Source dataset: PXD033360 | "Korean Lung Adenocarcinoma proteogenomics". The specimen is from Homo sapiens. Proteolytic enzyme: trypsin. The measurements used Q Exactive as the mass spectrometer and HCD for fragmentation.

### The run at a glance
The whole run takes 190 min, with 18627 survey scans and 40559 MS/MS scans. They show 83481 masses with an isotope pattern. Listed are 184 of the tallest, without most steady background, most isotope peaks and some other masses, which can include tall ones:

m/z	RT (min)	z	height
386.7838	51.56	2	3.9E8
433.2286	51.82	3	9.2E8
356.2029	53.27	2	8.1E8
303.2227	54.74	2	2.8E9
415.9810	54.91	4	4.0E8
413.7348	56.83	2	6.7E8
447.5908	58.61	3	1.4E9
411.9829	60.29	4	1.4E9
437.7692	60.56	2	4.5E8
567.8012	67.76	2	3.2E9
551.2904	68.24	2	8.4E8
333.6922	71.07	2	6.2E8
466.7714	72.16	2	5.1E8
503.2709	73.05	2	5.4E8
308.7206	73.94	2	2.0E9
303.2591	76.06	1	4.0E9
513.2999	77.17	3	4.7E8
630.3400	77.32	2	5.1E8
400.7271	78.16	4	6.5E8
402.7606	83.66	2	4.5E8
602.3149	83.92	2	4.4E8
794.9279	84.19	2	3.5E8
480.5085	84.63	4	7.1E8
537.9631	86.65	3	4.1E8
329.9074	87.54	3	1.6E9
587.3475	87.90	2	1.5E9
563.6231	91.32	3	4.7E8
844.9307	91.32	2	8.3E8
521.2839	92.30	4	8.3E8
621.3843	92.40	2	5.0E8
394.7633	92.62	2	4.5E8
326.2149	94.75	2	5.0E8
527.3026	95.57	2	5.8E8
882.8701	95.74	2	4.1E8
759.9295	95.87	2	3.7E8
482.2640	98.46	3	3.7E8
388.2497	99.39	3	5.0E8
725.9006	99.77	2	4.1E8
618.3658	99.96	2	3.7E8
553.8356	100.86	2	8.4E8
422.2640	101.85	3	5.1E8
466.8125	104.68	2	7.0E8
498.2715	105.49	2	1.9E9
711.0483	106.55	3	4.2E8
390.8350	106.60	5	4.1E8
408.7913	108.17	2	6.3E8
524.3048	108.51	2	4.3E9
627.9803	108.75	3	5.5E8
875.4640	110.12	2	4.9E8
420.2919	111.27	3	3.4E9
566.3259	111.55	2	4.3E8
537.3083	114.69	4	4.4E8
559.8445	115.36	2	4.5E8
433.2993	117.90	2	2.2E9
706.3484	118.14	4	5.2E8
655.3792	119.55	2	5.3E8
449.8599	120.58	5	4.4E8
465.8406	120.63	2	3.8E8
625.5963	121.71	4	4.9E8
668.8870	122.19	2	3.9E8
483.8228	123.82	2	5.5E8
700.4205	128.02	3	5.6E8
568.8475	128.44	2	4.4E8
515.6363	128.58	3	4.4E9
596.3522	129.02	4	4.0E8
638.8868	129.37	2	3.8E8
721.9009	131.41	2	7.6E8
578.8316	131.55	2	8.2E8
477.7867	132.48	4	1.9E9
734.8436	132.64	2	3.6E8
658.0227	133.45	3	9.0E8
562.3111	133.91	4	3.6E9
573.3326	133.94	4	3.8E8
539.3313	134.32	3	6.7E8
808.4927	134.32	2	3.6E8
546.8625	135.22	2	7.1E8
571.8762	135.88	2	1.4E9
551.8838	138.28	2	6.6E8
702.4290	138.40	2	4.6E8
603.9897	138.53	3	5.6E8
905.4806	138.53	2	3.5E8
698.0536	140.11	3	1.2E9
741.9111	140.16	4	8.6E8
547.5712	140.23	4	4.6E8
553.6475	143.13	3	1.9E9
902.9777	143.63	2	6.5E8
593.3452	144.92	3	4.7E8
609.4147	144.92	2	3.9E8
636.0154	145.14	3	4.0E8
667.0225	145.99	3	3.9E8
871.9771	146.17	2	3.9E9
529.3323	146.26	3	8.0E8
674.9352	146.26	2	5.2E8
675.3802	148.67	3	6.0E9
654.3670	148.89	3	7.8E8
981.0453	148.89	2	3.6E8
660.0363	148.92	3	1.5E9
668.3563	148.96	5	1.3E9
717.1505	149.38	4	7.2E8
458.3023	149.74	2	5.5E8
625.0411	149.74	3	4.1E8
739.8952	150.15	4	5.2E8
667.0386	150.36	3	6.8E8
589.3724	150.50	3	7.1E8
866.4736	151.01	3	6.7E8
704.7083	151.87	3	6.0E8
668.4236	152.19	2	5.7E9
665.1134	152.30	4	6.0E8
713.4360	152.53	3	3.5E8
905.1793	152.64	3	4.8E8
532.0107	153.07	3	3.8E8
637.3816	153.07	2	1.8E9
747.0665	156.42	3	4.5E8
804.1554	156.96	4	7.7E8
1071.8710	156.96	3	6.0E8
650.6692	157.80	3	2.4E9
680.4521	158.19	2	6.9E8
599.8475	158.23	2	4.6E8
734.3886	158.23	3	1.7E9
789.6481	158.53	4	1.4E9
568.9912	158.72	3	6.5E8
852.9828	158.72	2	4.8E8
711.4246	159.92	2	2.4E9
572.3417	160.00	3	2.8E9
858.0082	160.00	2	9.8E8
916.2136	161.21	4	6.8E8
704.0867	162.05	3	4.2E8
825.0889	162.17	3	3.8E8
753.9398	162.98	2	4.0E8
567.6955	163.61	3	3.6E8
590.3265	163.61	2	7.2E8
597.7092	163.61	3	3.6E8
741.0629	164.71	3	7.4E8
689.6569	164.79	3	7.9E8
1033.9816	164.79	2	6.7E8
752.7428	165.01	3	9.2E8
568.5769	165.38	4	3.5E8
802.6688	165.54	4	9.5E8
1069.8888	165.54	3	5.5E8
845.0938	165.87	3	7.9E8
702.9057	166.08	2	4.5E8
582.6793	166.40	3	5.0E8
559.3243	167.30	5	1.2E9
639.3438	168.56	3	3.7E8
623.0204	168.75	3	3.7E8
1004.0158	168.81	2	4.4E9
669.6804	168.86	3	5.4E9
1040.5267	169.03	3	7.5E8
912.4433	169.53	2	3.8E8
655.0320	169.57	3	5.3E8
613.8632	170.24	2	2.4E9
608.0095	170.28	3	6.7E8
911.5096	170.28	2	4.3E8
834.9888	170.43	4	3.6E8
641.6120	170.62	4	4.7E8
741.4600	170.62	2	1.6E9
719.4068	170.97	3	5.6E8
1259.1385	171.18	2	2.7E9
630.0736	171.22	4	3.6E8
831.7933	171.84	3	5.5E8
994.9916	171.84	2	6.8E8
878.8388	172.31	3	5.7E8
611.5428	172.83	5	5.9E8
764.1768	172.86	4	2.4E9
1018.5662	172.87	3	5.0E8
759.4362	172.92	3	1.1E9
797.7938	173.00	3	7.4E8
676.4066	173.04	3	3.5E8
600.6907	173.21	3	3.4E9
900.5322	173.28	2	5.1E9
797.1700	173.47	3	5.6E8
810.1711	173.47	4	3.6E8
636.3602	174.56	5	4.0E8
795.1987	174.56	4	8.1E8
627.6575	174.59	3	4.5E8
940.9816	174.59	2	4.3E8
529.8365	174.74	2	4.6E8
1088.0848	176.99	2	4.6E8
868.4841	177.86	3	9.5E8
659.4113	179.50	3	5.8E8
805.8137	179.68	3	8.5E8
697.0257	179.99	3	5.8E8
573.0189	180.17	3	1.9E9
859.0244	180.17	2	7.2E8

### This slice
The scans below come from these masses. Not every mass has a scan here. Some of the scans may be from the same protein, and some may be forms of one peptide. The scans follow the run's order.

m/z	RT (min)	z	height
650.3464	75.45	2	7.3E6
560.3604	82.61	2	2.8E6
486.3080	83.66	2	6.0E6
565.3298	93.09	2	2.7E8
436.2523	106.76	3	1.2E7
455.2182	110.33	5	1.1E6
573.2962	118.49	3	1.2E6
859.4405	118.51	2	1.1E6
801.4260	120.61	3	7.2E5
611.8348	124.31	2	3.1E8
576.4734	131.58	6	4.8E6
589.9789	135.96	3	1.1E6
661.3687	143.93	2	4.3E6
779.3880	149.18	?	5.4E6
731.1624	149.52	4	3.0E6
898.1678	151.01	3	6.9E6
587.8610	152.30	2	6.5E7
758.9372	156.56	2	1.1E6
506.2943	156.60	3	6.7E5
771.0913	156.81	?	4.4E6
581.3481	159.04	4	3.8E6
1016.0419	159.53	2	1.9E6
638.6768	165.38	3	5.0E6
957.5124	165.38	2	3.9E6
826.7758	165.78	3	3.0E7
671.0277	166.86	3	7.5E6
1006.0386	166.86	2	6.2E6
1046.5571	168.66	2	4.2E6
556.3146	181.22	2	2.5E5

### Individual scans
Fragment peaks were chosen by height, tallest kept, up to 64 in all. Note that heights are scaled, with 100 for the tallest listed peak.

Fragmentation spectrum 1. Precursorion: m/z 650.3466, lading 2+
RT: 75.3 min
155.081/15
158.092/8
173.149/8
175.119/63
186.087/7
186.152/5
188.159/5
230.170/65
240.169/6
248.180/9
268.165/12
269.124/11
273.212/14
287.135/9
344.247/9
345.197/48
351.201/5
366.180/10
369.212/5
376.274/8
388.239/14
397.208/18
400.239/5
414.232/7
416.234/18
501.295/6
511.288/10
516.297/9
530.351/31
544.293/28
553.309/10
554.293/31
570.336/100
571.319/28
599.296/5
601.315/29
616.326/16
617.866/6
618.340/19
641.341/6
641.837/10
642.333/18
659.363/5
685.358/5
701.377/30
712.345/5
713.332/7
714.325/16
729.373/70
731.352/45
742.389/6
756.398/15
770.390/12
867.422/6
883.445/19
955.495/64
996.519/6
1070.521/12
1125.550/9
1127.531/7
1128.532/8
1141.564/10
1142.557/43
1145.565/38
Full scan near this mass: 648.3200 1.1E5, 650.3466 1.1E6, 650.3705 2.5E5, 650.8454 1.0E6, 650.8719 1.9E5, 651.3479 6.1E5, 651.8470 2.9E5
Match: [+229.1629]-DAQGQPGLER
Assignment confidence: very strong, 99%
From: Protein transport protein Sec16A (SEC16A, O15027)
Peak annotations: 155.081 is int(PG); 158.092 is y1-NH3; 175.119 is y1; 186.087 is int(QG); 230.170 is cleaved tag; 268.165 is int(PGL); 287.135 is y2-NH3; 345.197 is b1; 388.239 is a2; 397.208 is int(PGLE); 416.234 is b2; 516.297 is a3; 544.293 is b3; 553.309 is y5-H2O; 554.293 is y5-NH3; 571.319 is y5; 601.315 is b4; 641.341 is precursor-H2O++; 641.837 is precursor-NH3++; 701.377 is a5; 712.345 is b5-NH3; 729.373 is b5; 756.398 is y7; 883.445 is b7; 955.495 is y9

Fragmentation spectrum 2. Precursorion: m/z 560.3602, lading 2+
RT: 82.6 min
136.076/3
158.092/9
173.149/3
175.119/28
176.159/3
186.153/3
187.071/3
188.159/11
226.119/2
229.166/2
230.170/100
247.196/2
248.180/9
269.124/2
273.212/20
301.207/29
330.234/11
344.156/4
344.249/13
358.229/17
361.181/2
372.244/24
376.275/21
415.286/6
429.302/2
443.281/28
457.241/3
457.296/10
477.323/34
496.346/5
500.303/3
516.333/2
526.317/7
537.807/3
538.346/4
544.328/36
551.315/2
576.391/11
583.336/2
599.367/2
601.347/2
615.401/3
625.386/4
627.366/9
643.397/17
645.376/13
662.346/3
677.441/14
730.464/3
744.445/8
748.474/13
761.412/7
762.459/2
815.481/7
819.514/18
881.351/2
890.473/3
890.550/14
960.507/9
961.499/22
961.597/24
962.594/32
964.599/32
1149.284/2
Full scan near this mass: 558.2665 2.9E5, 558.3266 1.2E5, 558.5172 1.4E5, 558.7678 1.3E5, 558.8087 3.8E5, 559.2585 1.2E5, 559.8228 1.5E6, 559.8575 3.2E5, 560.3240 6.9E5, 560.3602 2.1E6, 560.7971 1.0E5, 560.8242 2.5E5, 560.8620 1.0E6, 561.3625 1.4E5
Match: [+229.1629]-AAALSTK[+229.1629]
Assignment confidence: strong, 95%
From: Sperm-associated antigen 8 (SPAG8, Q99932)
Peak annotations: 230.170 is cleaved tag; 273.212 is a1; 301.207 is b1; 344.249 is a2; 372.244 is b2; 376.275 is y1; 415.286 is a3; 443.281 is b3; 477.323 is y2; 615.401 is a5; 625.386 is b5-H2O; 643.397 is b5; 677.441 is y4; 730.464 is y5-H2O; 744.445 is b6; 748.474 is y5; 819.514 is y6

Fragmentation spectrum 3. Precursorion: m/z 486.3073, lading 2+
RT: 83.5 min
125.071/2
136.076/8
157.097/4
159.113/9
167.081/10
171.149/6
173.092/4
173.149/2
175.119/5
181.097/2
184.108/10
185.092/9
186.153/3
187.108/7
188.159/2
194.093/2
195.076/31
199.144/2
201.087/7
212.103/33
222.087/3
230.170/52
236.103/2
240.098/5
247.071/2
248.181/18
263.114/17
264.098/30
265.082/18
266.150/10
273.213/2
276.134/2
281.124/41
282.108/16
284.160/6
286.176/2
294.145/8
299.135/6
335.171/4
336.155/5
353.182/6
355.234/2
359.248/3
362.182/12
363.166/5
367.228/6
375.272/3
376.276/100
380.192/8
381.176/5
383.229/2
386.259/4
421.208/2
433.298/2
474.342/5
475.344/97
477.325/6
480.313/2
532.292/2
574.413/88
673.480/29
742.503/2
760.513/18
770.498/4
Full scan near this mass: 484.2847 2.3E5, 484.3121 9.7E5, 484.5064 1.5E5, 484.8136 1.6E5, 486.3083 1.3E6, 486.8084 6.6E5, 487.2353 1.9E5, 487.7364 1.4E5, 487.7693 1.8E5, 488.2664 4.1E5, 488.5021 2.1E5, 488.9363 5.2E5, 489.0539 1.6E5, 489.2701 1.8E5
Match: NPSVVVK[+229.1629]
Assignment confidence: very strong, 99%
From: Collagen alpha-3(VI) chain (COL6A3, P12111)
Peak annotations: 157.097 is int(PS-CO); 159.113 is int(SV-CO); 167.081 is int(PS-H2O); 171.149 is int(VV-CO); 184.108 is a2; 185.092 is int(PS); 187.108 is int(SV); 194.093 is b2-H2O; 195.076 is b2-NH3; 199.144 is int(VV); 212.103 is b2; 230.170 is cleaved tag; 266.150 is int(PSV-H2O); 281.124 is b3-H2O; 282.108 is b3-NH3; 284.160 is int(PSV); 286.176 is int(SVV); 299.135 is b3; 359.248 is y1-NH3; 376.276 is y1; 380.192 is b4-H2O; 381.176 is b4-NH3; 383.229 is int(PSVV); 475.344 is y2; 574.413 is y3; 673.480 is y4; 742.503 is y5-H2O; 760.513 is y5

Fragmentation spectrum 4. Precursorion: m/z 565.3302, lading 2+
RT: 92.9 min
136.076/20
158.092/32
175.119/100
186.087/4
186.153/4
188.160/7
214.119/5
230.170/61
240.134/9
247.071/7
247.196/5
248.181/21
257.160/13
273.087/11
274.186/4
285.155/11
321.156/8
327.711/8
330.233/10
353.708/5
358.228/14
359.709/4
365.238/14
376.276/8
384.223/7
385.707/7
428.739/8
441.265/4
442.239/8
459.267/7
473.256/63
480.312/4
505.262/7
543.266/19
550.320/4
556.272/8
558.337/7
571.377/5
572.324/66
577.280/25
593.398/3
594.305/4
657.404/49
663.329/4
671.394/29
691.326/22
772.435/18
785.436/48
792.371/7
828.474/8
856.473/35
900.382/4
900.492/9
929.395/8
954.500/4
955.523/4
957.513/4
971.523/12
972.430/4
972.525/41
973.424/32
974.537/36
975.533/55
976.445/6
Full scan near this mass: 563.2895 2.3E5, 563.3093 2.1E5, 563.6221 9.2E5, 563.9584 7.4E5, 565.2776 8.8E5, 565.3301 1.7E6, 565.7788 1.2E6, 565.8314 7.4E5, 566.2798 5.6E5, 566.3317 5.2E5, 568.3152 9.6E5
Match: [+229.1629]-QDVVNAVR
Assignment confidence: very strong, 99%
From: Collagen alpha-3(VI) chain (COL6A3, P12111)
Peak annotations: 158.092 is y1-NH3; 175.119 is y1; 186.087 is int(NA); 214.119 is int(VN); 230.170 is cleaved tag; 257.160 is y2-NH3; 274.186 is y2; 285.155 is int(VNA); 330.233 is a1; 358.228 is b1; 384.223 is int(VVNA); 442.239 is y4-NH3; 459.267 is y4; 473.256 is b2; 558.337 is y5; 572.324 is b3; 657.404 is y6; 671.394 is b4; 772.435 is y7; 785.436 is b5; 828.474 is a6; 856.473 is b6

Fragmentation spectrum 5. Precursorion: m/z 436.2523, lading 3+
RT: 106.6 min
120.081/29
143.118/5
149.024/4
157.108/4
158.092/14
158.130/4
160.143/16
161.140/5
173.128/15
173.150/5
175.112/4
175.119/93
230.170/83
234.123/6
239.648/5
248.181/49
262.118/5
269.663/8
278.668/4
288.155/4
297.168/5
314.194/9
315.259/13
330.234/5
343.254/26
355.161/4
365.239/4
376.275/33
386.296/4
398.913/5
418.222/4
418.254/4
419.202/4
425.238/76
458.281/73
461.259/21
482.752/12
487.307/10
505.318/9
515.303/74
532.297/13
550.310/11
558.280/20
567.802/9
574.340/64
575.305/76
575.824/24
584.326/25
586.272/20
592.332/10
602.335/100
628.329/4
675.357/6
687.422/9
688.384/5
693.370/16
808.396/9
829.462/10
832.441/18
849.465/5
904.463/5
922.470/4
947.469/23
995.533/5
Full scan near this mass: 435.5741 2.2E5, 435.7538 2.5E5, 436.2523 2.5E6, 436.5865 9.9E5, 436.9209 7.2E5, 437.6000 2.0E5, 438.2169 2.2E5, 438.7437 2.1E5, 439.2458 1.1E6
Match: [+229.1629]-LDGSINFRR
Assignment confidence: very strong, 99%
From: Collagen alpha-3(VI) chain (COL6A3, P12111)
Peak annotations: 120.081 is imm(F); 157.108 is y1-H2O; 158.092 is y1-NH3; 175.119 is y1; 230.170 is cleaved tag; 234.123 is int(NF-CO); 239.648 is y3++; 262.118 is int(NF); 288.155 is y4-NH3++; 314.194 is y2-NH3; 315.259 is a1; 343.254 is b1; 418.222 is int(NFR); 425.238 is y7++; 458.281 is b2; 461.259 is y3-NH3; 482.752 is y8++; 487.307 is a3; 515.303 is b3; 574.340 is a4; 575.305 is y4-NH3; 584.326 is b4-H2O; 592.332 is y4; 602.335 is b4; 688.384 is y5-NH3; 829.462 is b6; 832.441 is y7-NH3; 849.465 is y7; 947.469 is y8-NH3

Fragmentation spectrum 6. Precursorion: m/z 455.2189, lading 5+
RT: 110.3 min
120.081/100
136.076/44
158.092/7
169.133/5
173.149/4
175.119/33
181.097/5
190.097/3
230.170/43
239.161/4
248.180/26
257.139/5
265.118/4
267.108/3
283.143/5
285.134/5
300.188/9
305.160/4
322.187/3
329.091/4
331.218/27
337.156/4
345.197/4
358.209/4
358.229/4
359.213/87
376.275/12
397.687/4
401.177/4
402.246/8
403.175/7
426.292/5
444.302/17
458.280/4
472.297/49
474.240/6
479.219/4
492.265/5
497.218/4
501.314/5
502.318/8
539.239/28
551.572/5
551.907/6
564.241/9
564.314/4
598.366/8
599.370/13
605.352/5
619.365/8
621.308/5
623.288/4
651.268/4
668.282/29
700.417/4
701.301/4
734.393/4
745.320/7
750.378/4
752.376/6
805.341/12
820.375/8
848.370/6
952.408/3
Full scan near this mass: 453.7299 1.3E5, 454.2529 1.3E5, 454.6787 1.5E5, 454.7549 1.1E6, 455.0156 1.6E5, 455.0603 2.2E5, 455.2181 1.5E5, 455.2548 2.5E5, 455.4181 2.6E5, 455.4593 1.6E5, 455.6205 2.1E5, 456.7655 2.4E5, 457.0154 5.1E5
Match: [+229.1629]-ELFYEDRHFHEGC[+57.0215]FR via the M+1 peak
Assignment confidence: very strong, 99%
From: Four and a half LIM domains protein 3 (FHL3, Q13643)
Peak annotations: 120.081 is imm(F); 136.076 is imm(Y); 158.092 is y1-NH3; 175.119 is y1; 230.170 is cleaved tag; 257.139 is int(HF-CO); 267.108 is int(HE); 285.134 is int(HF); 305.160 is y2-NH3; 322.187 is y2; 331.218 is a1; 359.213 is b1; 401.177 is int(EDR); 403.175 is y6++; 444.302 is a2; 472.297 is b2; 497.218 is y11+++; 539.239 is y4; 551.572 is y12+++; 551.907 is y12+++ isotope; 564.241 is int(YEDR); 619.365 is b3; 623.288 is y9++; 668.282 is y5; 745.320 is y11++; 805.341 is y6; 952.408 is y7

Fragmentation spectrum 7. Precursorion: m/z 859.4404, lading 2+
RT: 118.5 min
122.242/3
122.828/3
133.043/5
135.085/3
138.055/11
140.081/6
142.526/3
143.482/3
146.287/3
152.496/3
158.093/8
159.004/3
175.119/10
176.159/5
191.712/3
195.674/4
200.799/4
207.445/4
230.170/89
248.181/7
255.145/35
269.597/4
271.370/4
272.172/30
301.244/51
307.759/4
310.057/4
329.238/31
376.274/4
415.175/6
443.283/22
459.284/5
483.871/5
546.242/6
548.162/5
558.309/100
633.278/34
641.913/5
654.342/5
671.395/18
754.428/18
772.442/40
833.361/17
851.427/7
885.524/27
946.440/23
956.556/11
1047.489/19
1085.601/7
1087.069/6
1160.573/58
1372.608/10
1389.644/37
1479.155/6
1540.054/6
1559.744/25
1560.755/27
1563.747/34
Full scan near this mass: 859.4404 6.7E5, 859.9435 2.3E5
Match: [+229.1629]-VNDLTIAESNC[+57.0215]PR
Assignment confidence: very strong, 99%
From: Collagen alpha-3(VI) chain (COL6A3, P12111)
Peak annotations: 133.043 is imm(C(cam)); 158.093 is y1-NH3; 175.119 is y1; 230.170 is cleaved tag; 255.145 is y2-NH3; 272.172 is y2; 301.244 is a1; 329.238 is b1; 415.175 is y3-NH3; 443.283 is b2; 546.242 is y4; 558.309 is b3; 633.278 is y5; 671.395 is b4; 754.428 is b5-H2O; 772.442 is b5; 833.361 is y7; 885.524 is b6; 946.440 is y8; 956.556 is b7; 1047.489 is y9; 1085.601 is b8; 1160.573 is y10; 1372.608 is y12-NH3; 1389.644 is y12

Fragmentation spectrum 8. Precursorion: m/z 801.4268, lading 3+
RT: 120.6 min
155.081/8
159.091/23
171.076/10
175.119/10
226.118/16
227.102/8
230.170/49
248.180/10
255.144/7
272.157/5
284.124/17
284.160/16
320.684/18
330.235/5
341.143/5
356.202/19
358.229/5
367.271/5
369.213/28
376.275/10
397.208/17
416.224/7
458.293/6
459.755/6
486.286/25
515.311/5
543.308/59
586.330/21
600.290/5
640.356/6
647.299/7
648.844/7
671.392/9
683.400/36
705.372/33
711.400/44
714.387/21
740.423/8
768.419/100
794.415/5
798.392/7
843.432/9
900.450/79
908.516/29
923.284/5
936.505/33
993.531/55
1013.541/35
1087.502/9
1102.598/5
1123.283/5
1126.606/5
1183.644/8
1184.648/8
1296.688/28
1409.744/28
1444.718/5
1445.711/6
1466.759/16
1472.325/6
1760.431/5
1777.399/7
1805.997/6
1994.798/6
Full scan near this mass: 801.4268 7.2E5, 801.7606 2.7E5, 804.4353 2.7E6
Match: [+229.1629]-GAQGPAGPAGP[+15.9949]P[+15.9949]GLIGEQGISGPR
Assignment confidence: strong, 90%
From: Collagen alpha-3(VI) chain (COL6A3, P12111)
Peak annotations: 155.081 is int(GP); 171.076 is int(GP[+15.9949]); 175.119 is y1; 226.118 is int(GPA); 227.102 is int(P[+15.9949]P[+15.9949]); 230.170 is cleaved tag; 255.144 is y2-NH3; 284.124 is int(GP[+15.9949]P[+15.9949]); 284.160 is int(P[+15.9949]GL); 330.235 is a2; 341.143 is int(GP[+15.9949]P[+15.9949]G); 358.229 is b2; 397.208 is int(P[+15.9949]P[+15.9949]GL); 416.224 is y4; 458.293 is a3; 486.286 is b3; 515.311 is a4; 543.308 is b4; 586.330 is y6; 640.356 is b5; 648.844 is y13++; 683.400 is a6; 705.372 is y14++; 711.400 is b6; 714.387 is y7; 740.423 is a7; 768.419 is b7; 843.432 is y8; 900.450 is y9; 908.516 is a9; 936.505 is b9; 993.531 is b10; 1013.541 is y10; 1183.644 is y12; 1184.648 is y12 isotope; 1296.688 is y13; 1409.744 is y14; 1466.759 is y15

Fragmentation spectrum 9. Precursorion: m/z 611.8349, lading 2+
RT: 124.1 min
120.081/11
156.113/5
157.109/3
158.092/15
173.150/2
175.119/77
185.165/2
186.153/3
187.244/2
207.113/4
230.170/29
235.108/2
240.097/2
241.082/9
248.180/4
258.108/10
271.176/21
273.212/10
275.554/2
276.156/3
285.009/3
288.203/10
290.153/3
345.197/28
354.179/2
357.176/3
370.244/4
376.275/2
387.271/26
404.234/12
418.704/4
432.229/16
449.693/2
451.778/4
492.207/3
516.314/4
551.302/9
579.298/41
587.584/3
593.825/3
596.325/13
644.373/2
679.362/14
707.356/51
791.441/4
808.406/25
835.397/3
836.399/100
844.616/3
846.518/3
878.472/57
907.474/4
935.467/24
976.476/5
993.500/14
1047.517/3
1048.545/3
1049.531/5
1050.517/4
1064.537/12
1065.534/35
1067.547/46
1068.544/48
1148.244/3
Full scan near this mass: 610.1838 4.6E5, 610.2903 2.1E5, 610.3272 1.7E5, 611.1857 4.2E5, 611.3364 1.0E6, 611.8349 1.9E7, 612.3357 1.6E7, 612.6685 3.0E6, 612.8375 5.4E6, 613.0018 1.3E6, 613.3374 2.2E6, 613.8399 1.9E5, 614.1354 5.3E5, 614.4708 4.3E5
Match: [+229.1629]-DSFQEVLR
Assignment confidence: very strong, 99%
From: Collagen alpha-3(VI) chain (COL6A3, P12111)
Peak annotations: 120.081 is imm(F); 157.109 is y1-H2O; 158.092 is y1-NH3; 175.119 is y1; 207.113 is int(SF-CO); 230.170 is cleaved tag; 235.108 is int(SF); 240.097 is int(QE-H2O); 258.108 is int(QE); 271.176 is y2-NH3; 288.203 is y2; 345.197 is b1; 357.176 is int(QEV); 370.244 is y3-NH3; 387.271 is y3; 404.234 is a2; 432.229 is b2; 492.207 is int(SFQE); 516.314 is y4; 551.302 is a3; 579.298 is b3; 644.373 is y5; 679.362 is a4; 707.356 is b4; 791.441 is y6; 808.406 is a5; 836.399 is b5; 878.472 is y7; 907.474 is a6; 935.467 is b6; 1048.545 is b7

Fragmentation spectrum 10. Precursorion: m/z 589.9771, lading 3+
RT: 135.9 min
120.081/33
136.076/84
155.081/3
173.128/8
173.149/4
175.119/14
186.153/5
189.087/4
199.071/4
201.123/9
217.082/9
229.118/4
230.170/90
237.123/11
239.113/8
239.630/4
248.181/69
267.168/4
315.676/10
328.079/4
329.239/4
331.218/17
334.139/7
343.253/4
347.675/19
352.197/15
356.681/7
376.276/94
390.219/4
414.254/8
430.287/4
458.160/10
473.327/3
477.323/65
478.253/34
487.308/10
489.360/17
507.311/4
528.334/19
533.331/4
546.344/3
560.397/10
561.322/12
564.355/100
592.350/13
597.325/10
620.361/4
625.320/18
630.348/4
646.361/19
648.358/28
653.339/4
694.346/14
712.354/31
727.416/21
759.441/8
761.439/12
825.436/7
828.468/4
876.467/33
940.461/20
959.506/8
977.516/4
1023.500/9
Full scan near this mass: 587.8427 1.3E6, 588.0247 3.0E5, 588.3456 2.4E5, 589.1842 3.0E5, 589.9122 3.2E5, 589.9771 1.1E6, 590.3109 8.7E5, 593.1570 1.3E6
Match: [+229.1629]-TM[+15.9949]FSLDTYSTK[+229.1629]
Assignment confidence: very strong, 99%
From: Collagen alpha-3(VI) chain (COL6A3, P12111)
Peak annotations: 120.081 is imm(F); 136.076 is imm(Y); 173.128 is int(SL-CO); 189.087 is int(ST); 199.071 is int(DT-H2O); 201.123 is int(SL); 217.082 is int(DT); 229.118 is int(LD); 230.170 is cleaved tag; 331.218 is b1; 376.276 is y1; 414.254 is b2-CH4SO; 477.323 is y2; 478.253 is b2; 546.344 is y3-H2O; 561.322 is b3-CH4SO; 564.355 is y3; 597.325 is a3; 625.320 is b3; 648.358 is b4-CH4SO; 694.346 is b4-H2O; 712.354 is b4; 727.416 is y4; 761.439 is b5-CH4SO; 825.436 is b5; 828.468 is y5; 876.467 is b6-CH4SO; 940.461 is b6; 977.516 is b7-CH4SO; 1023.500 is b7-H2O

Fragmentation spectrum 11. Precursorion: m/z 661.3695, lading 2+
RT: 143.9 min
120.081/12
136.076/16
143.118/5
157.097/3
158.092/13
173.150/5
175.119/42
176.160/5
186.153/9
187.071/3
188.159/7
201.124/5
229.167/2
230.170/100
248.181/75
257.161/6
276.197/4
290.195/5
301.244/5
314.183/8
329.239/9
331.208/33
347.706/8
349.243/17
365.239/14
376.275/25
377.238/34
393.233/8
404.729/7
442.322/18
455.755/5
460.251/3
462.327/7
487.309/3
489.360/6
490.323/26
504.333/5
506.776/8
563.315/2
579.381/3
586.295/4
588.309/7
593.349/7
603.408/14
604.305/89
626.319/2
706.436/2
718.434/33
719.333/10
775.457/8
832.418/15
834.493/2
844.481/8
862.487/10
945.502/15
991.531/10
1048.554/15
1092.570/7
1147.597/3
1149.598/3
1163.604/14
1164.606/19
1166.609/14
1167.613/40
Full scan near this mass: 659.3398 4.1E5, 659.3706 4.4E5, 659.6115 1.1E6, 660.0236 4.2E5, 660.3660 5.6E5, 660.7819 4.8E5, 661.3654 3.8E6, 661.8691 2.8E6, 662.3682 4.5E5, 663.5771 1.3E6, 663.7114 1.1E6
Match: [+229.1629]-FLLDGSEGVR
Assignment confidence: very strong, 99%
From: Collagen alpha-3(VI) chain (COL6A3, P12111)
Peak annotations: 120.081 is imm(F); 157.097 is int(GV); 158.092 is y1-NH3; 175.119 is y1; 187.071 is int(EG); 230.170 is cleaved tag; 257.161 is y2-NH3; 314.183 is y3-NH3; 331.208 is y3; 349.243 is a1; 377.238 is b1; 460.251 is y4; 462.327 is a2; 490.323 is b2; 586.295 is y6-H2O; 603.408 is b3; 604.305 is y6; 718.434 is b4; 719.333 is y7; 775.457 is b5; 832.418 is y8; 834.493 is a6; 844.481 is b6-H2O; 862.487 is b6; 945.502 is y9; 991.531 is b7; 1048.554 is b8

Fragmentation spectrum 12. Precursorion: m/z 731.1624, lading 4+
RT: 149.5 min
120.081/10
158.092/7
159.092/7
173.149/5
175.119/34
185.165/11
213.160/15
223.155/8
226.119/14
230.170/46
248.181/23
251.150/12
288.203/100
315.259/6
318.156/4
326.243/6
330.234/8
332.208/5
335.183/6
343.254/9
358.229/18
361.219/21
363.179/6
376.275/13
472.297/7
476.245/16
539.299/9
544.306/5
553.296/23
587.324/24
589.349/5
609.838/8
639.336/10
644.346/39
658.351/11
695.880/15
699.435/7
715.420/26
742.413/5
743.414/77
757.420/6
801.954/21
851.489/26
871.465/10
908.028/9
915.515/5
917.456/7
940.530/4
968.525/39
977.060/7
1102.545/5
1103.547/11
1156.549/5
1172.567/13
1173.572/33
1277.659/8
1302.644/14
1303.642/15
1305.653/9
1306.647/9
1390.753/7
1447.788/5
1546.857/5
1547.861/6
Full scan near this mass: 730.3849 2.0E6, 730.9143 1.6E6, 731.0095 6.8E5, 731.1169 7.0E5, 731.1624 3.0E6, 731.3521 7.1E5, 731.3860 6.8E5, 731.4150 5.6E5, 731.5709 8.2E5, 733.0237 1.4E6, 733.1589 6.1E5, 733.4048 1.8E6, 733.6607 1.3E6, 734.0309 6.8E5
Match: [+229.1629]-IEDGVPQHLVLVLGGK[+229.1629]SQDDVSR via the M+2 peak
Assignment confidence: very strong, 99%
From: Collagen alpha-3(VI) chain (COL6A3, P12111)
Peak annotations: 158.092 is y1-NH3; 175.119 is y1; 185.165 is int(LV-CO); 213.160 is int(LV); 223.155 is int(HL-CO); 226.119 is int(PQ); 230.170 is cleaved tag; 251.150 is int(HL); 315.259 is a1; 326.243 is int(LVL); 343.254 is b1; 361.219 is y3; 363.179 is int(PQH); 472.297 is b2; 476.245 is y4; 553.296 is b8++; 587.324 is b3; 609.838 is b9++; 639.336 is y10++; 644.346 is b4; 695.880 is y11++; 715.420 is a5; 743.414 is b5; 801.954 is y13++; 851.489 is y14++; 908.028 is y15++; 940.530 is a7; 968.525 is b7; 1277.659 is y10; 1390.753 is y11

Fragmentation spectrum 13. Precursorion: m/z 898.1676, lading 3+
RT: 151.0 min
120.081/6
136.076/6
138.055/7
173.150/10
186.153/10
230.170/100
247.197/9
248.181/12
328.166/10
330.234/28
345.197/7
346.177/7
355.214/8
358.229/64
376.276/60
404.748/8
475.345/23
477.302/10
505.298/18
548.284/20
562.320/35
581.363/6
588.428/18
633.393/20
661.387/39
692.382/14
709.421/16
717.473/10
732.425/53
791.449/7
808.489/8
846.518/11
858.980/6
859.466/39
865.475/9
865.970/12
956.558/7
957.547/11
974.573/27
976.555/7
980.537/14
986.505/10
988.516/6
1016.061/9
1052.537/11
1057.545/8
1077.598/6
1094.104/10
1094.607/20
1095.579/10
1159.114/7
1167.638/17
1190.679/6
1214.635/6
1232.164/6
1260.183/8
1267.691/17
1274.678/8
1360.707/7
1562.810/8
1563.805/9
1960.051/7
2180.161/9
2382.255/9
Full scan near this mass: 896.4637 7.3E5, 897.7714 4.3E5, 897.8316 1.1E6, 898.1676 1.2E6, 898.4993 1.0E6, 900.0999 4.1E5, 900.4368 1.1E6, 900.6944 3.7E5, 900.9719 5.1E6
Match: [+229.1629]-QFGVAPFTIARNADQEELVK[+229.1629] via the M+1 peak
Assignment confidence: very strong, 99%
From: Collagen alpha-3(VI) chain (COL6A3, P12111)
Peak annotations: 120.081 is imm(F); 230.170 is cleaved tag; 328.166 is int(PFT-H2O); 330.234 is a1; 346.177 is int(PFT); 358.229 is b1; 376.276 is y1; 475.345 is y2; 477.302 is a2; 505.298 is b2; 562.320 is b3; 588.428 is y3; 633.393 is a4; 661.387 is b4; 717.473 is y4; 732.425 is b5; 846.518 is y5; 859.466 is b14++; 956.558 is y6-H2O; 957.547 is y6-NH3; 974.573 is y6; 976.555 is b7; 980.537 is y15++; 1016.061 is y16++; 1052.537 is b17++; 1077.598 is b8; 1094.104 is y18++; 1094.607 is y18++ isotope; 1159.114 is y19-NH3++; 1167.638 is y19++; 1190.679 is b9; 1274.678 is y9

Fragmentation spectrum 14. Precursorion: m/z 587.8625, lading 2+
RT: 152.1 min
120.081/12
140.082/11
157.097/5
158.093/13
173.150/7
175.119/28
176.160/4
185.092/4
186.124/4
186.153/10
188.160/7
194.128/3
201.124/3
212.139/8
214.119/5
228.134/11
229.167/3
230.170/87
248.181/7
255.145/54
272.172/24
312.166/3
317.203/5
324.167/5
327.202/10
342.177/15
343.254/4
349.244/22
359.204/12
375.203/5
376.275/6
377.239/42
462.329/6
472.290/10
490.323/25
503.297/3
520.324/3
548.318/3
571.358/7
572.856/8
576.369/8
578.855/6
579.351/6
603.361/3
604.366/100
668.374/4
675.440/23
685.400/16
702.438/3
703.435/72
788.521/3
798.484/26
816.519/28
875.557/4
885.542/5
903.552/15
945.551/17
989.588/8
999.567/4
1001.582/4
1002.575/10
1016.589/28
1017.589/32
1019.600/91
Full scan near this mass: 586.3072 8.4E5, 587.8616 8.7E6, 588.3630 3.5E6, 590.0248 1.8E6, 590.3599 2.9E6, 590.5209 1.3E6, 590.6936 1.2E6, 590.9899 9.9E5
Match: [+229.1629]-FLNVLSPR
Assignment confidence: very strong, 99%
From: Insulin-like growth factor-binding protein 3 (IGFBP3, P17936)
Peak annotations: 120.081 is imm(F); 157.097 is int(SP-CO); 158.093 is y1-NH3; 175.119 is y1; 185.092 is int(SP); 186.124 is int(NV-CO); 201.124 is int(LS); 214.119 is int(NV); 228.134 is y4-NH3++; 230.170 is cleaved tag; 255.145 is y2-NH3; 272.172 is y2; 327.202 is int(LNV); 342.177 is y3-NH3; 349.244 is a1; 359.204 is y3; 377.239 is b1; 462.329 is a2; 472.290 is y4; 490.323 is b2; 571.358 is y5; 576.369 is a3; 578.855 is precursor-H2O++; 579.351 is precursor-NH3++; 604.366 is b3; 668.374 is y6-NH3; 675.440 is a4; 685.400 is y6; 703.435 is b4; 788.521 is a5; 798.484 is y7; 816.519 is b5; 875.557 is a6; 885.542 is b6-H2O; 903.552 is b6

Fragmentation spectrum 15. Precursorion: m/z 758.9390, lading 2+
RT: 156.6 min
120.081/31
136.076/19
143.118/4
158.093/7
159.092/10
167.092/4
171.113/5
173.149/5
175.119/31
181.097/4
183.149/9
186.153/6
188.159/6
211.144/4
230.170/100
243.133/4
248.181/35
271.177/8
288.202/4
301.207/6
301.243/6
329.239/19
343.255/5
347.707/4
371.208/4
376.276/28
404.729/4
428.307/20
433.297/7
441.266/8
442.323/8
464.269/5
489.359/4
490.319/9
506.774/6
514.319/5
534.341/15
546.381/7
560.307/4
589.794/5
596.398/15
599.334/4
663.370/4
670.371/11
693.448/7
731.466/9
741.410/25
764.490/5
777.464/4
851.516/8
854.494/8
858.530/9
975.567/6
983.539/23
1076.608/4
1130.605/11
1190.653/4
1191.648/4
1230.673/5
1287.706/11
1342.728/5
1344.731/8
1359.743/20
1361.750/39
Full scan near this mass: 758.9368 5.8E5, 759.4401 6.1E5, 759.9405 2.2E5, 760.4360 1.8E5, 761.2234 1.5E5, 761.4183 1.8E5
Match: [+229.1629]-PNTGAALEFVLR
Assignment confidence: very strong, 99%
From: Collagen alpha-3(VI) chain (COL6A3, P12111)
Peak annotations: 120.081 is imm(F); 158.093 is y1-NH3; 175.119 is y1; 230.170 is cleaved tag; 271.177 is y2-NH3; 288.202 is y2; 441.266 is b2; 514.319 is a3; 534.341 is y4; 599.334 is b4; 670.371 is b5; 741.410 is b6; 854.494 is b7; 975.567 is y9; 983.539 is b8; 1076.608 is y10; 1130.605 is b9; 1190.653 is y11; 1191.648 is y11 isotope

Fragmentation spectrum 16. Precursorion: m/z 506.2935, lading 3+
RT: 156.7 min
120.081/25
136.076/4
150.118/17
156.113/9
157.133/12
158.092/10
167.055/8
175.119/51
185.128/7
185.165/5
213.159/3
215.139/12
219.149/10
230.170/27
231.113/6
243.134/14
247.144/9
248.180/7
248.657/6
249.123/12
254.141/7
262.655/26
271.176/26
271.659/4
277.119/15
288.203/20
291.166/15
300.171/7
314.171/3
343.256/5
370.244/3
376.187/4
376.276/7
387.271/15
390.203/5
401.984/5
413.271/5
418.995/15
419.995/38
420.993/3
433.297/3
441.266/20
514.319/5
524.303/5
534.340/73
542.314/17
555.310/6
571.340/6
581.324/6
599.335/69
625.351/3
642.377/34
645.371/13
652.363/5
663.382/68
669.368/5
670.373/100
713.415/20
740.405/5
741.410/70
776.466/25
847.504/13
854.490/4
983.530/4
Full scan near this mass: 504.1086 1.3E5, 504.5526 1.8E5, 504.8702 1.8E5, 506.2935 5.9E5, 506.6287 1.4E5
Same neutral mass as scan 15, in a different charge state and at about the same time. Shared peaks include scan 15's b4, b5, b6, b7, b8, y1, y2 and y4.
Match: [+229.1629]-PNTGAALEFVLR
Assignment confidence: very strong, 99%
From: Collagen alpha-3(VI) chain (COL6A3, P12111)
Peak annotations: 120.081 is imm(F); 157.133 is int(AL-CO); 158.092 is y1-NH3; 175.119 is y1; 185.128 is int(AL); 185.165 is int(VL-CO); 213.159 is int(VL); 215.139 is int(LE-CO); 219.149 is int(FV-CO); 230.170 is cleaved tag; 243.134 is int(LE); 247.144 is int(FV); 249.123 is int(EF-CO); 271.176 is y2-NH3; 277.119 is int(EF); 288.203 is y2; 314.171 is int(ALE); 370.244 is y3-NH3; 376.187 is int(EFV); 387.271 is y3; 390.203 is int(LEF); 413.271 is a2; 441.266 is b2; 514.319 is a3; 524.303 is b3-H2O; 534.340 is y4; 542.314 is b3; 571.340 is a4; 581.324 is b4-H2O; 599.335 is b4; 642.377 is a5; 645.371 is y5-H2O; 652.363 is b5-H2O; 663.382 is y5; 670.373 is b5; 713.415 is a6; 741.410 is b6; 776.466 is y6; 847.504 is y7; 854.490 is b7; 983.530 is b8

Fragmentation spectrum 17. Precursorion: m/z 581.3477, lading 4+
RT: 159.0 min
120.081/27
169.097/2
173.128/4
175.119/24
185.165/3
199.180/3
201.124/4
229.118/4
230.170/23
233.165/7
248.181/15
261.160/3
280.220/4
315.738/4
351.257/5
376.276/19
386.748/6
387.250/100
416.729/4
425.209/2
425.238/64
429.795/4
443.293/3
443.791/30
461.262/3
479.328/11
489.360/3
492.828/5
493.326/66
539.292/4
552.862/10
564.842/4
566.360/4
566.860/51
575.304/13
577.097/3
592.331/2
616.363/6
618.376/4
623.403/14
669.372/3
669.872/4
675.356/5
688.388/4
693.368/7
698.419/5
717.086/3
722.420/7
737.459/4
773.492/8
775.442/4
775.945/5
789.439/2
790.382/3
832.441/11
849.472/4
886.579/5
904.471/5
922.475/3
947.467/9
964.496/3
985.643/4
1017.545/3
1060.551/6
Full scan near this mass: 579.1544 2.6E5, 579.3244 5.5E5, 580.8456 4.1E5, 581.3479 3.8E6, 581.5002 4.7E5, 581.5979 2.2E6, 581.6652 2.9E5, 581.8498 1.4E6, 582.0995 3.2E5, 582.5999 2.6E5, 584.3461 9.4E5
Relative to scan 5, this peptide measures about 1015.63 Da heavier. Shared peaks include scan 5's y1, y4, y7 and y7++.
Match: [+229.1629]-K[+229.1629]ADIVFLLDGSINFRR
Assignment confidence: very strong, 99%
From: Collagen alpha-3(VI) chain (COL6A3, P12111)
Peak annotations: 120.081 is imm(F); 173.128 is int(SI-CO); 175.119 is y1; 201.124 is int(SI); 229.118 is int(DI); 230.170 is cleaved tag; 233.165 is int(FL-CO); 261.160 is int(FL); 387.250 is b3++; 416.729 is y7-NH3++; 425.238 is y7++; 443.791 is b4++; 461.262 is y3-NH3; 493.326 is b5++; 539.292 is y9++; 566.860 is b6++; 575.304 is y4-NH3; 577.097 is precursor-NH3++++; 592.331 is y4; 623.403 is b7++; 669.372 is y11++; 669.872 is y11++ isotope; 688.388 is y5-NH3; 737.459 is b9++; 773.492 is b3; 775.442 is y13++; 775.945 is y13++ isotope; 832.441 is y7-NH3; 849.472 is y7; 886.579 is b4; 947.467 is y8-NH3; 964.496 is y8; 985.643 is b5; 1060.551 is y9-NH3

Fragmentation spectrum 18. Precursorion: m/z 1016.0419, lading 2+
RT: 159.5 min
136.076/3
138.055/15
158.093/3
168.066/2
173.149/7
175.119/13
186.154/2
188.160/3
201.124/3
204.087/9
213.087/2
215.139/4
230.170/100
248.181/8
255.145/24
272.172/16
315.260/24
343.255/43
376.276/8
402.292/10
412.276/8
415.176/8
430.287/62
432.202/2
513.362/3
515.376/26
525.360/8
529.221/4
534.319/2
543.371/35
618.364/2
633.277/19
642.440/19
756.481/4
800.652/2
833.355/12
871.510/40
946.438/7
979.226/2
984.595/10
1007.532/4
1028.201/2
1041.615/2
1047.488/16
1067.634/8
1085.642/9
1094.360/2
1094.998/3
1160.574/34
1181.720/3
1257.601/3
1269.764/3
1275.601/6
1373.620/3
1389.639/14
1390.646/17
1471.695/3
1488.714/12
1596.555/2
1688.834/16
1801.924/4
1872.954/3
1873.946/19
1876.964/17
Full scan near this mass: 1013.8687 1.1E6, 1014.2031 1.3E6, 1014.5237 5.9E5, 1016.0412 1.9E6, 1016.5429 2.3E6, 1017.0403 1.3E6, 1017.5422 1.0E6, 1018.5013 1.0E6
Compared with scan 7, the neutral mass is about 313.20 Da heavier. Recurring here: that scan's y1, y2, y5, y7, y8, y9, y10 and y12. Shifted by that mass: scan 7's b1 to 642.440 (b4 here), b2 to 756.481 (b5 here), b3 to 871.510 (b6 here), b4 to 984.595 (b7 here), b5 to 1085.642 (b8 here).
Match: [+229.1629]-LSIVNDLTIAESNC[+57.0215]PR
Assignment confidence: very strong, 99%
From: Collagen alpha-3(VI) chain (COL6A3, P12111)
Peak annotations: 158.093 is y1-NH3; 175.119 is y1; 201.124 is int(SI); 215.139 is int(LT); 230.170 is cleaved tag; 255.145 is y2-NH3; 272.172 is y2; 315.260 is a1; 343.255 is b1; 402.292 is a2; 412.276 is b2-H2O; 415.176 is y3-NH3; 430.287 is b2; 432.202 is y3; 515.376 is a3; 525.360 is b3-H2O; 529.221 is y4-NH3; 543.371 is b3; 633.277 is y5; 642.440 is b4; 756.481 is b5; 833.355 is y7; 871.510 is b6; 946.438 is y8; 984.595 is b7; 1007.532 is precursor-NH3++; 1047.488 is y9; 1067.634 is b8-H2O; 1085.642 is b8; 1160.574 is y10; 1257.601 is y11-H2O; 1269.764 is b10; 1275.601 is y11; 1389.639 is y12; 1390.646 is y12 isotope; 1471.695 is y13-NH3; 1488.714 is y13; 1688.834 is y15

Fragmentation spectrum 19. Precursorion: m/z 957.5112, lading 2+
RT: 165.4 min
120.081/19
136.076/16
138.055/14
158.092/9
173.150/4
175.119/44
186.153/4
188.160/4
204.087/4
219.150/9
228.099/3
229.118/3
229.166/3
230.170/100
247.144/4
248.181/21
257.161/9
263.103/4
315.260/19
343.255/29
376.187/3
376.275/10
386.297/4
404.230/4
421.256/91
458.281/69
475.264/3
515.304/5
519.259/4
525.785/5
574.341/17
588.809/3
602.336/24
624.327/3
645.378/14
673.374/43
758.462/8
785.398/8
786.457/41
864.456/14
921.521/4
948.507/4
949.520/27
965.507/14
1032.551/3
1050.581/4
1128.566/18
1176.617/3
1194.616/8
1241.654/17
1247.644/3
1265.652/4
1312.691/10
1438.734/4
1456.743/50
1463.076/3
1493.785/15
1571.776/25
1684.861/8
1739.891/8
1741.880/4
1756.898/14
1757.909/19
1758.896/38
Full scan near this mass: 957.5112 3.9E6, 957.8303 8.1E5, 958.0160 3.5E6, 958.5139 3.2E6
Match: [+229.1629]-LDGSALYTGSALDFVR
Assignment confidence: very strong, 99%
From: Collagen alpha-3(VI) chain (COL6A3, P12111)
Peak annotations: 120.081 is imm(F); 136.076 is imm(Y); 158.092 is y1-NH3; 175.119 is y1; 219.150 is int(FV-CO); 229.118 is int(LD); 230.170 is cleaved tag; 247.144 is int(FV); 257.161 is y2-NH3; 263.103 is int(DF); 315.260 is a1; 343.255 is b1; 376.187 is int(LDF); 404.230 is y3-NH3; 421.256 is y3; 458.281 is b2; 515.304 is b3; 519.259 is y4-NH3; 574.341 is a4; 602.336 is b4; 645.378 is a5; 673.374 is b5; 758.462 is a6; 786.457 is b6; 864.456 is y8; 921.521 is a7; 948.507 is precursor-H2O++; 949.520 is b7; 965.507 is y9; 1032.551 is b8-H2O; 1128.566 is y10; 1176.617 is b10-H2O; 1194.616 is b10; 1241.654 is y11; 1247.644 is b11-H2O; 1265.652 is b11; 1312.691 is y12; 1438.734 is y14-H2O; 1456.743 is y14; 1493.785 is b13; 1571.776 is y15; 1739.891 is b15

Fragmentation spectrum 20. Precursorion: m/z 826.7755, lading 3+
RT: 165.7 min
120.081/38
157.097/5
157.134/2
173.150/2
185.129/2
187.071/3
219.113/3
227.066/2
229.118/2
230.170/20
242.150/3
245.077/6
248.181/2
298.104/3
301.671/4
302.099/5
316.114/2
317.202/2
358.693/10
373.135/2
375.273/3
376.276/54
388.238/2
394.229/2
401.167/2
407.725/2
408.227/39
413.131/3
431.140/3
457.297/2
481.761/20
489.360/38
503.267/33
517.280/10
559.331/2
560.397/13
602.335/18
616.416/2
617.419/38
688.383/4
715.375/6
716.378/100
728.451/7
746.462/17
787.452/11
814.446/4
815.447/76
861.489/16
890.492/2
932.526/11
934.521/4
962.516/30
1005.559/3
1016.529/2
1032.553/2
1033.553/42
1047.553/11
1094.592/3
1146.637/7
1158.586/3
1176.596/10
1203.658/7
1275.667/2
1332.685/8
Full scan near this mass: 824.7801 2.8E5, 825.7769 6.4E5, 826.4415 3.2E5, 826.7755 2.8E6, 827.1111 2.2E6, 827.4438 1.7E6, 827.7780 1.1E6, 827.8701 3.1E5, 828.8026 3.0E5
Match: [+229.1629]-SADVNVFAIGVEDADEGALK[+229.1629]
Assignment confidence: very strong, 99%
From: Collagen alpha-3(VI) chain (COL6A3, P12111)
Peak annotations: 120.081 is imm(F); 157.097 is int(GV); 157.134 is int(AI-CO); 185.129 is int(AI); 187.071 is int(AD); 219.113 is int(FA); 227.066 is int(ED-H2O); 229.118 is int(VE); 230.170 is cleaved tag; 242.150 is int(AIG); 245.077 is int(ED); 298.104 is int(EDA-H2O); 302.099 is int(DAD); 316.114 is int(EDA); 317.202 is b1; 373.135 is int(ADEG); 376.276 is y1; 388.238 is b2; 401.167 is int(GVED); 431.140 is int(EDAD); 489.360 is y2; 503.267 is b3; 560.397 is y3; 602.335 is b4; 617.419 is y4; 688.383 is a5; 716.378 is b5; 728.451 is y5-H2O; 746.462 is y5; 787.452 is a6; 815.447 is b6; 861.489 is y6; 932.526 is y7; 934.521 is a7; 962.516 is b7; 1005.559 is a8; 1016.529 is b8-NH3; 1033.553 is b8; 1047.553 is y8; 1146.637 is b9; 1158.586 is y9-H2O; 1176.596 is y9; 1203.658 is b10; 1275.667 is y10; 1332.685 is y11

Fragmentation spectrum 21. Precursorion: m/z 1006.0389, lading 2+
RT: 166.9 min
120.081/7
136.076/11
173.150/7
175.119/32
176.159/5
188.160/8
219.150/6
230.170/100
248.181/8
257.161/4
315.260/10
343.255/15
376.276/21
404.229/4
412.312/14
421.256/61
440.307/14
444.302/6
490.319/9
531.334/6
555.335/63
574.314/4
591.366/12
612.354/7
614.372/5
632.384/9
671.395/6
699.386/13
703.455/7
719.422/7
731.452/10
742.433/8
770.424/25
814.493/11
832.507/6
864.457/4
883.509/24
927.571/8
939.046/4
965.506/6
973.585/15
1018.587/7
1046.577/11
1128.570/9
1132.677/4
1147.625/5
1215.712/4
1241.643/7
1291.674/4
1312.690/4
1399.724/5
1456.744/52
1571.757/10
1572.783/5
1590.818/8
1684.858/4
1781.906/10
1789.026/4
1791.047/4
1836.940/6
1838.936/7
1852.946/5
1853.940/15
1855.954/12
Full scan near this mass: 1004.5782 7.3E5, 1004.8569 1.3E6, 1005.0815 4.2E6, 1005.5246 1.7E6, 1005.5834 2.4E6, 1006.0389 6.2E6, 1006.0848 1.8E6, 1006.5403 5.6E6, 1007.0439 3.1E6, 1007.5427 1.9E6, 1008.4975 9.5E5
Compared with scan 19, this peptide measures about 97.06 Da heavier. Shared peaks include that scan's y3, y8, y9, y10, y11, y12, y14 and y15. Moved by the same mass: scan 19's b1 to 440.307 (b2 here), b2 to 555.335 (b3 here), b3 to 612.354 (b4 here), b4 to 699.386 (b5 here), b5 to 770.424 (b6 here).
Match: [+229.1629]-PLDGSALYTGSALDFVR
Assignment confidence: very strong, 99%
From: Collagen alpha-3(VI) chain (COL6A3, P12111)
Peak annotations: 120.081 is imm(F); 136.076 is imm(Y); 175.119 is y1; 230.170 is cleaved tag; 257.161 is y2-NH3; 404.229 is y3-NH3; 412.312 is a2; 421.256 is y3; 440.307 is b2; 555.335 is b3; 612.354 is b4; 671.395 is a5; 699.386 is b5; 742.433 is a6; 770.424 is b6; 864.457 is y8; 883.509 is b7; 965.506 is y9; 1046.577 is b8; 1128.570 is y10; 1147.625 is b9; 1241.643 is y11; 1291.674 is b11; 1312.690 is y12; 1399.724 is y13; 1456.744 is y14; 1571.757 is y15; 1590.818 is b14; 1684.858 is y16

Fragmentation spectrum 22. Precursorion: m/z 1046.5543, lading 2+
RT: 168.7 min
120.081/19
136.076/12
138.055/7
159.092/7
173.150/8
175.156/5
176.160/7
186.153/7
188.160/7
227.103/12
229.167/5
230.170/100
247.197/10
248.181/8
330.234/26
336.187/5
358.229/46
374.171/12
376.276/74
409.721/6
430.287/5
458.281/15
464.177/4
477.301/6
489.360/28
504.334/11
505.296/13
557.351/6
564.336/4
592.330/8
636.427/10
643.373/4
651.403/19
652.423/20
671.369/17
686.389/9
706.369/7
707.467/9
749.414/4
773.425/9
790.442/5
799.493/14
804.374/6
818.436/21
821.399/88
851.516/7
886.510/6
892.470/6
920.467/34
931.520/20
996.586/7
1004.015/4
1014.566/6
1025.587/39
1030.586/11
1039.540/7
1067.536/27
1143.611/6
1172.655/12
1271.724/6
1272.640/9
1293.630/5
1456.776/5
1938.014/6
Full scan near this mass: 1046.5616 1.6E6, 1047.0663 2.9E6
Match: [+229.1629]-QFSNDVFPEFYLK[+229.1629]
Assignment confidence: strong, 90%
From: Collagen alpha-3(VI) chain (COL6A3, P12111)
Peak annotations: 120.081 is imm(F); 136.076 is imm(Y); 227.103 is int(PE); 230.170 is cleaved tag; 330.234 is a1; 358.229 is b1; 374.171 is int(FPE); 376.276 is y1; 464.177 is int(FSND); 477.301 is a2; 489.360 is y2; 505.296 is b2; 564.336 is a3; 592.330 is b3; 652.423 is y3; 706.369 is b4; 799.493 is y4; 804.374 is b5-NH3; 821.399 is b5; 892.470 is a6; 920.467 is b6; 1025.587 is y6; 1039.540 is a7; 1067.536 is b7; 1172.655 is y7; 1271.724 is y8; 1293.630 is b9

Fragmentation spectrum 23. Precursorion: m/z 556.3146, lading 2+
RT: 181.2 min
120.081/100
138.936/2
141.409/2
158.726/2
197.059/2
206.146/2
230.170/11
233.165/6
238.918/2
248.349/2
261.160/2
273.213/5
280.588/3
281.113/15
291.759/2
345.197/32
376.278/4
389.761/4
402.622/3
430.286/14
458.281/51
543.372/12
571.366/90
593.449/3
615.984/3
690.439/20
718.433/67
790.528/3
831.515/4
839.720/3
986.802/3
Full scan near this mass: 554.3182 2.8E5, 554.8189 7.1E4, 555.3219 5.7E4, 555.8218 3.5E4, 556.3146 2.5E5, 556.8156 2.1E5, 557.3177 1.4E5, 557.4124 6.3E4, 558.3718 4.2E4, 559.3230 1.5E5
Match: [+229.1629]-DILFLFD
Assignment confidence: strong, 90%
From: Collagen alpha-3(VI) chain (COL6A3, P12111)
Peak annotations: 120.081 is imm(F); 230.170 is cleaved tag; 233.165 is int(LF-CO); 261.160 is int(LF); 281.113 is y2; 345.197 is b1; 430.286 is a2; 458.281 is b2; 543.372 is a3; 571.366 is b3; 690.439 is a4; 718.433 is b4; 831.515 is b5

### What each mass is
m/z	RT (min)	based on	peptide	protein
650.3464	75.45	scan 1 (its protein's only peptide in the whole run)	[+229.1629]-DAQGQPGLER	SEC16A (rests on one peptide)
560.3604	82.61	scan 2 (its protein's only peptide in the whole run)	[+229.1629]-AAALSTK[+229.1629]	SPAG8 (rests on one peptide)
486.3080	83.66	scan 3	NPSVVVK[+229.1629]	COL6A3
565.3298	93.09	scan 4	[+229.1629]-QDVVNAVR	COL6A3
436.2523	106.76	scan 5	[+229.1629]-LDGSINFRR	COL6A3
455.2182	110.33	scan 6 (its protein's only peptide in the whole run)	[+229.1629]-ELFYEDRHFHEGC[+57.0215]FR via the M+1 peak	FHL3 (rests on one peptide)
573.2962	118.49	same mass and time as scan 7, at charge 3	[+229.1629]-VNDLTIAESNC[+57.0215]PR	COL6A3
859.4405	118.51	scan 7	[+229.1629]-VNDLTIAESNC[+57.0215]PR	COL6A3
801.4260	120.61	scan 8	[+229.1629]-GAQGPAGPAGP[+15.9949]P[+15.9949]GLIGEQGISGPR	COL6A3
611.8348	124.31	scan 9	[+229.1629]-DSFQEVLR	COL6A3
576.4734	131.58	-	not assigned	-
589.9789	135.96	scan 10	[+229.1629]-TM[+15.9949]FSLDTYSTK[+229.1629]	COL6A3
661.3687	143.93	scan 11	[+229.1629]-FLLDGSEGVR	COL6A3
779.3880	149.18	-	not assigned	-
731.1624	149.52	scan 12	[+229.1629]-IEDGVPQHLVLVLGGK[+229.1629]SQDDVSR via the M+2 peak	COL6A3
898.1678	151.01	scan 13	[+229.1629]-QFGVAPFTIARNADQEELVK[+229.1629] via the M+1 peak	COL6A3
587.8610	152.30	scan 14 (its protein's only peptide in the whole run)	[+229.1629]-FLNVLSPR	IGFBP3 (rests on one peptide)
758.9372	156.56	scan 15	[+229.1629]-PNTGAALEFVLR	COL6A3
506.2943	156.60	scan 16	[+229.1629]-PNTGAALEFVLR	COL6A3
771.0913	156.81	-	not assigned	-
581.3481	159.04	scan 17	[+229.1629]-K[+229.1629]ADIVFLLDGSINFRR	COL6A3
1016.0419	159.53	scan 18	[+229.1629]-LSIVNDLTIAESNC[+57.0215]PR	COL6A3
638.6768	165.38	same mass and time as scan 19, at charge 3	[+229.1629]-LDGSALYTGSALDFVR	COL6A3
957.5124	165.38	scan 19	[+229.1629]-LDGSALYTGSALDFVR	COL6A3
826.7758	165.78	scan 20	[+229.1629]-SADVNVFAIGVEDADEGALK[+229.1629]	COL6A3
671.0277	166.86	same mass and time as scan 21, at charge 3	[+229.1629]-PLDGSALYTGSALDFVR	COL6A3
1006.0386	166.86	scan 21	[+229.1629]-PLDGSALYTGSALDFVR	COL6A3
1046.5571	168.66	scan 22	[+229.1629]-QFSNDVFPEFYLK[+229.1629]	COL6A3
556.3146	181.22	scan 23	[+229.1629]-DILFLFD	COL6A3

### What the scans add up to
- Scans 3, 4, 5, 7, 8, 9, 10, 11, 12, 13, 15, 16, 17, 18, 19, 20, 21, 22 and 23: 18 peptides of Collagen alpha-3(VI) chain (COL6A3, P12111). These scans cover residues 167-186, 292-302, 517-533, 837-843, 1032-1041, 1089-1096, 1106-1117, 1150-1156, 1361-1380, 1479-1491, 1536-1558, 1637-1660, 2228-2251 and 2426-2441 of its 3177 residues.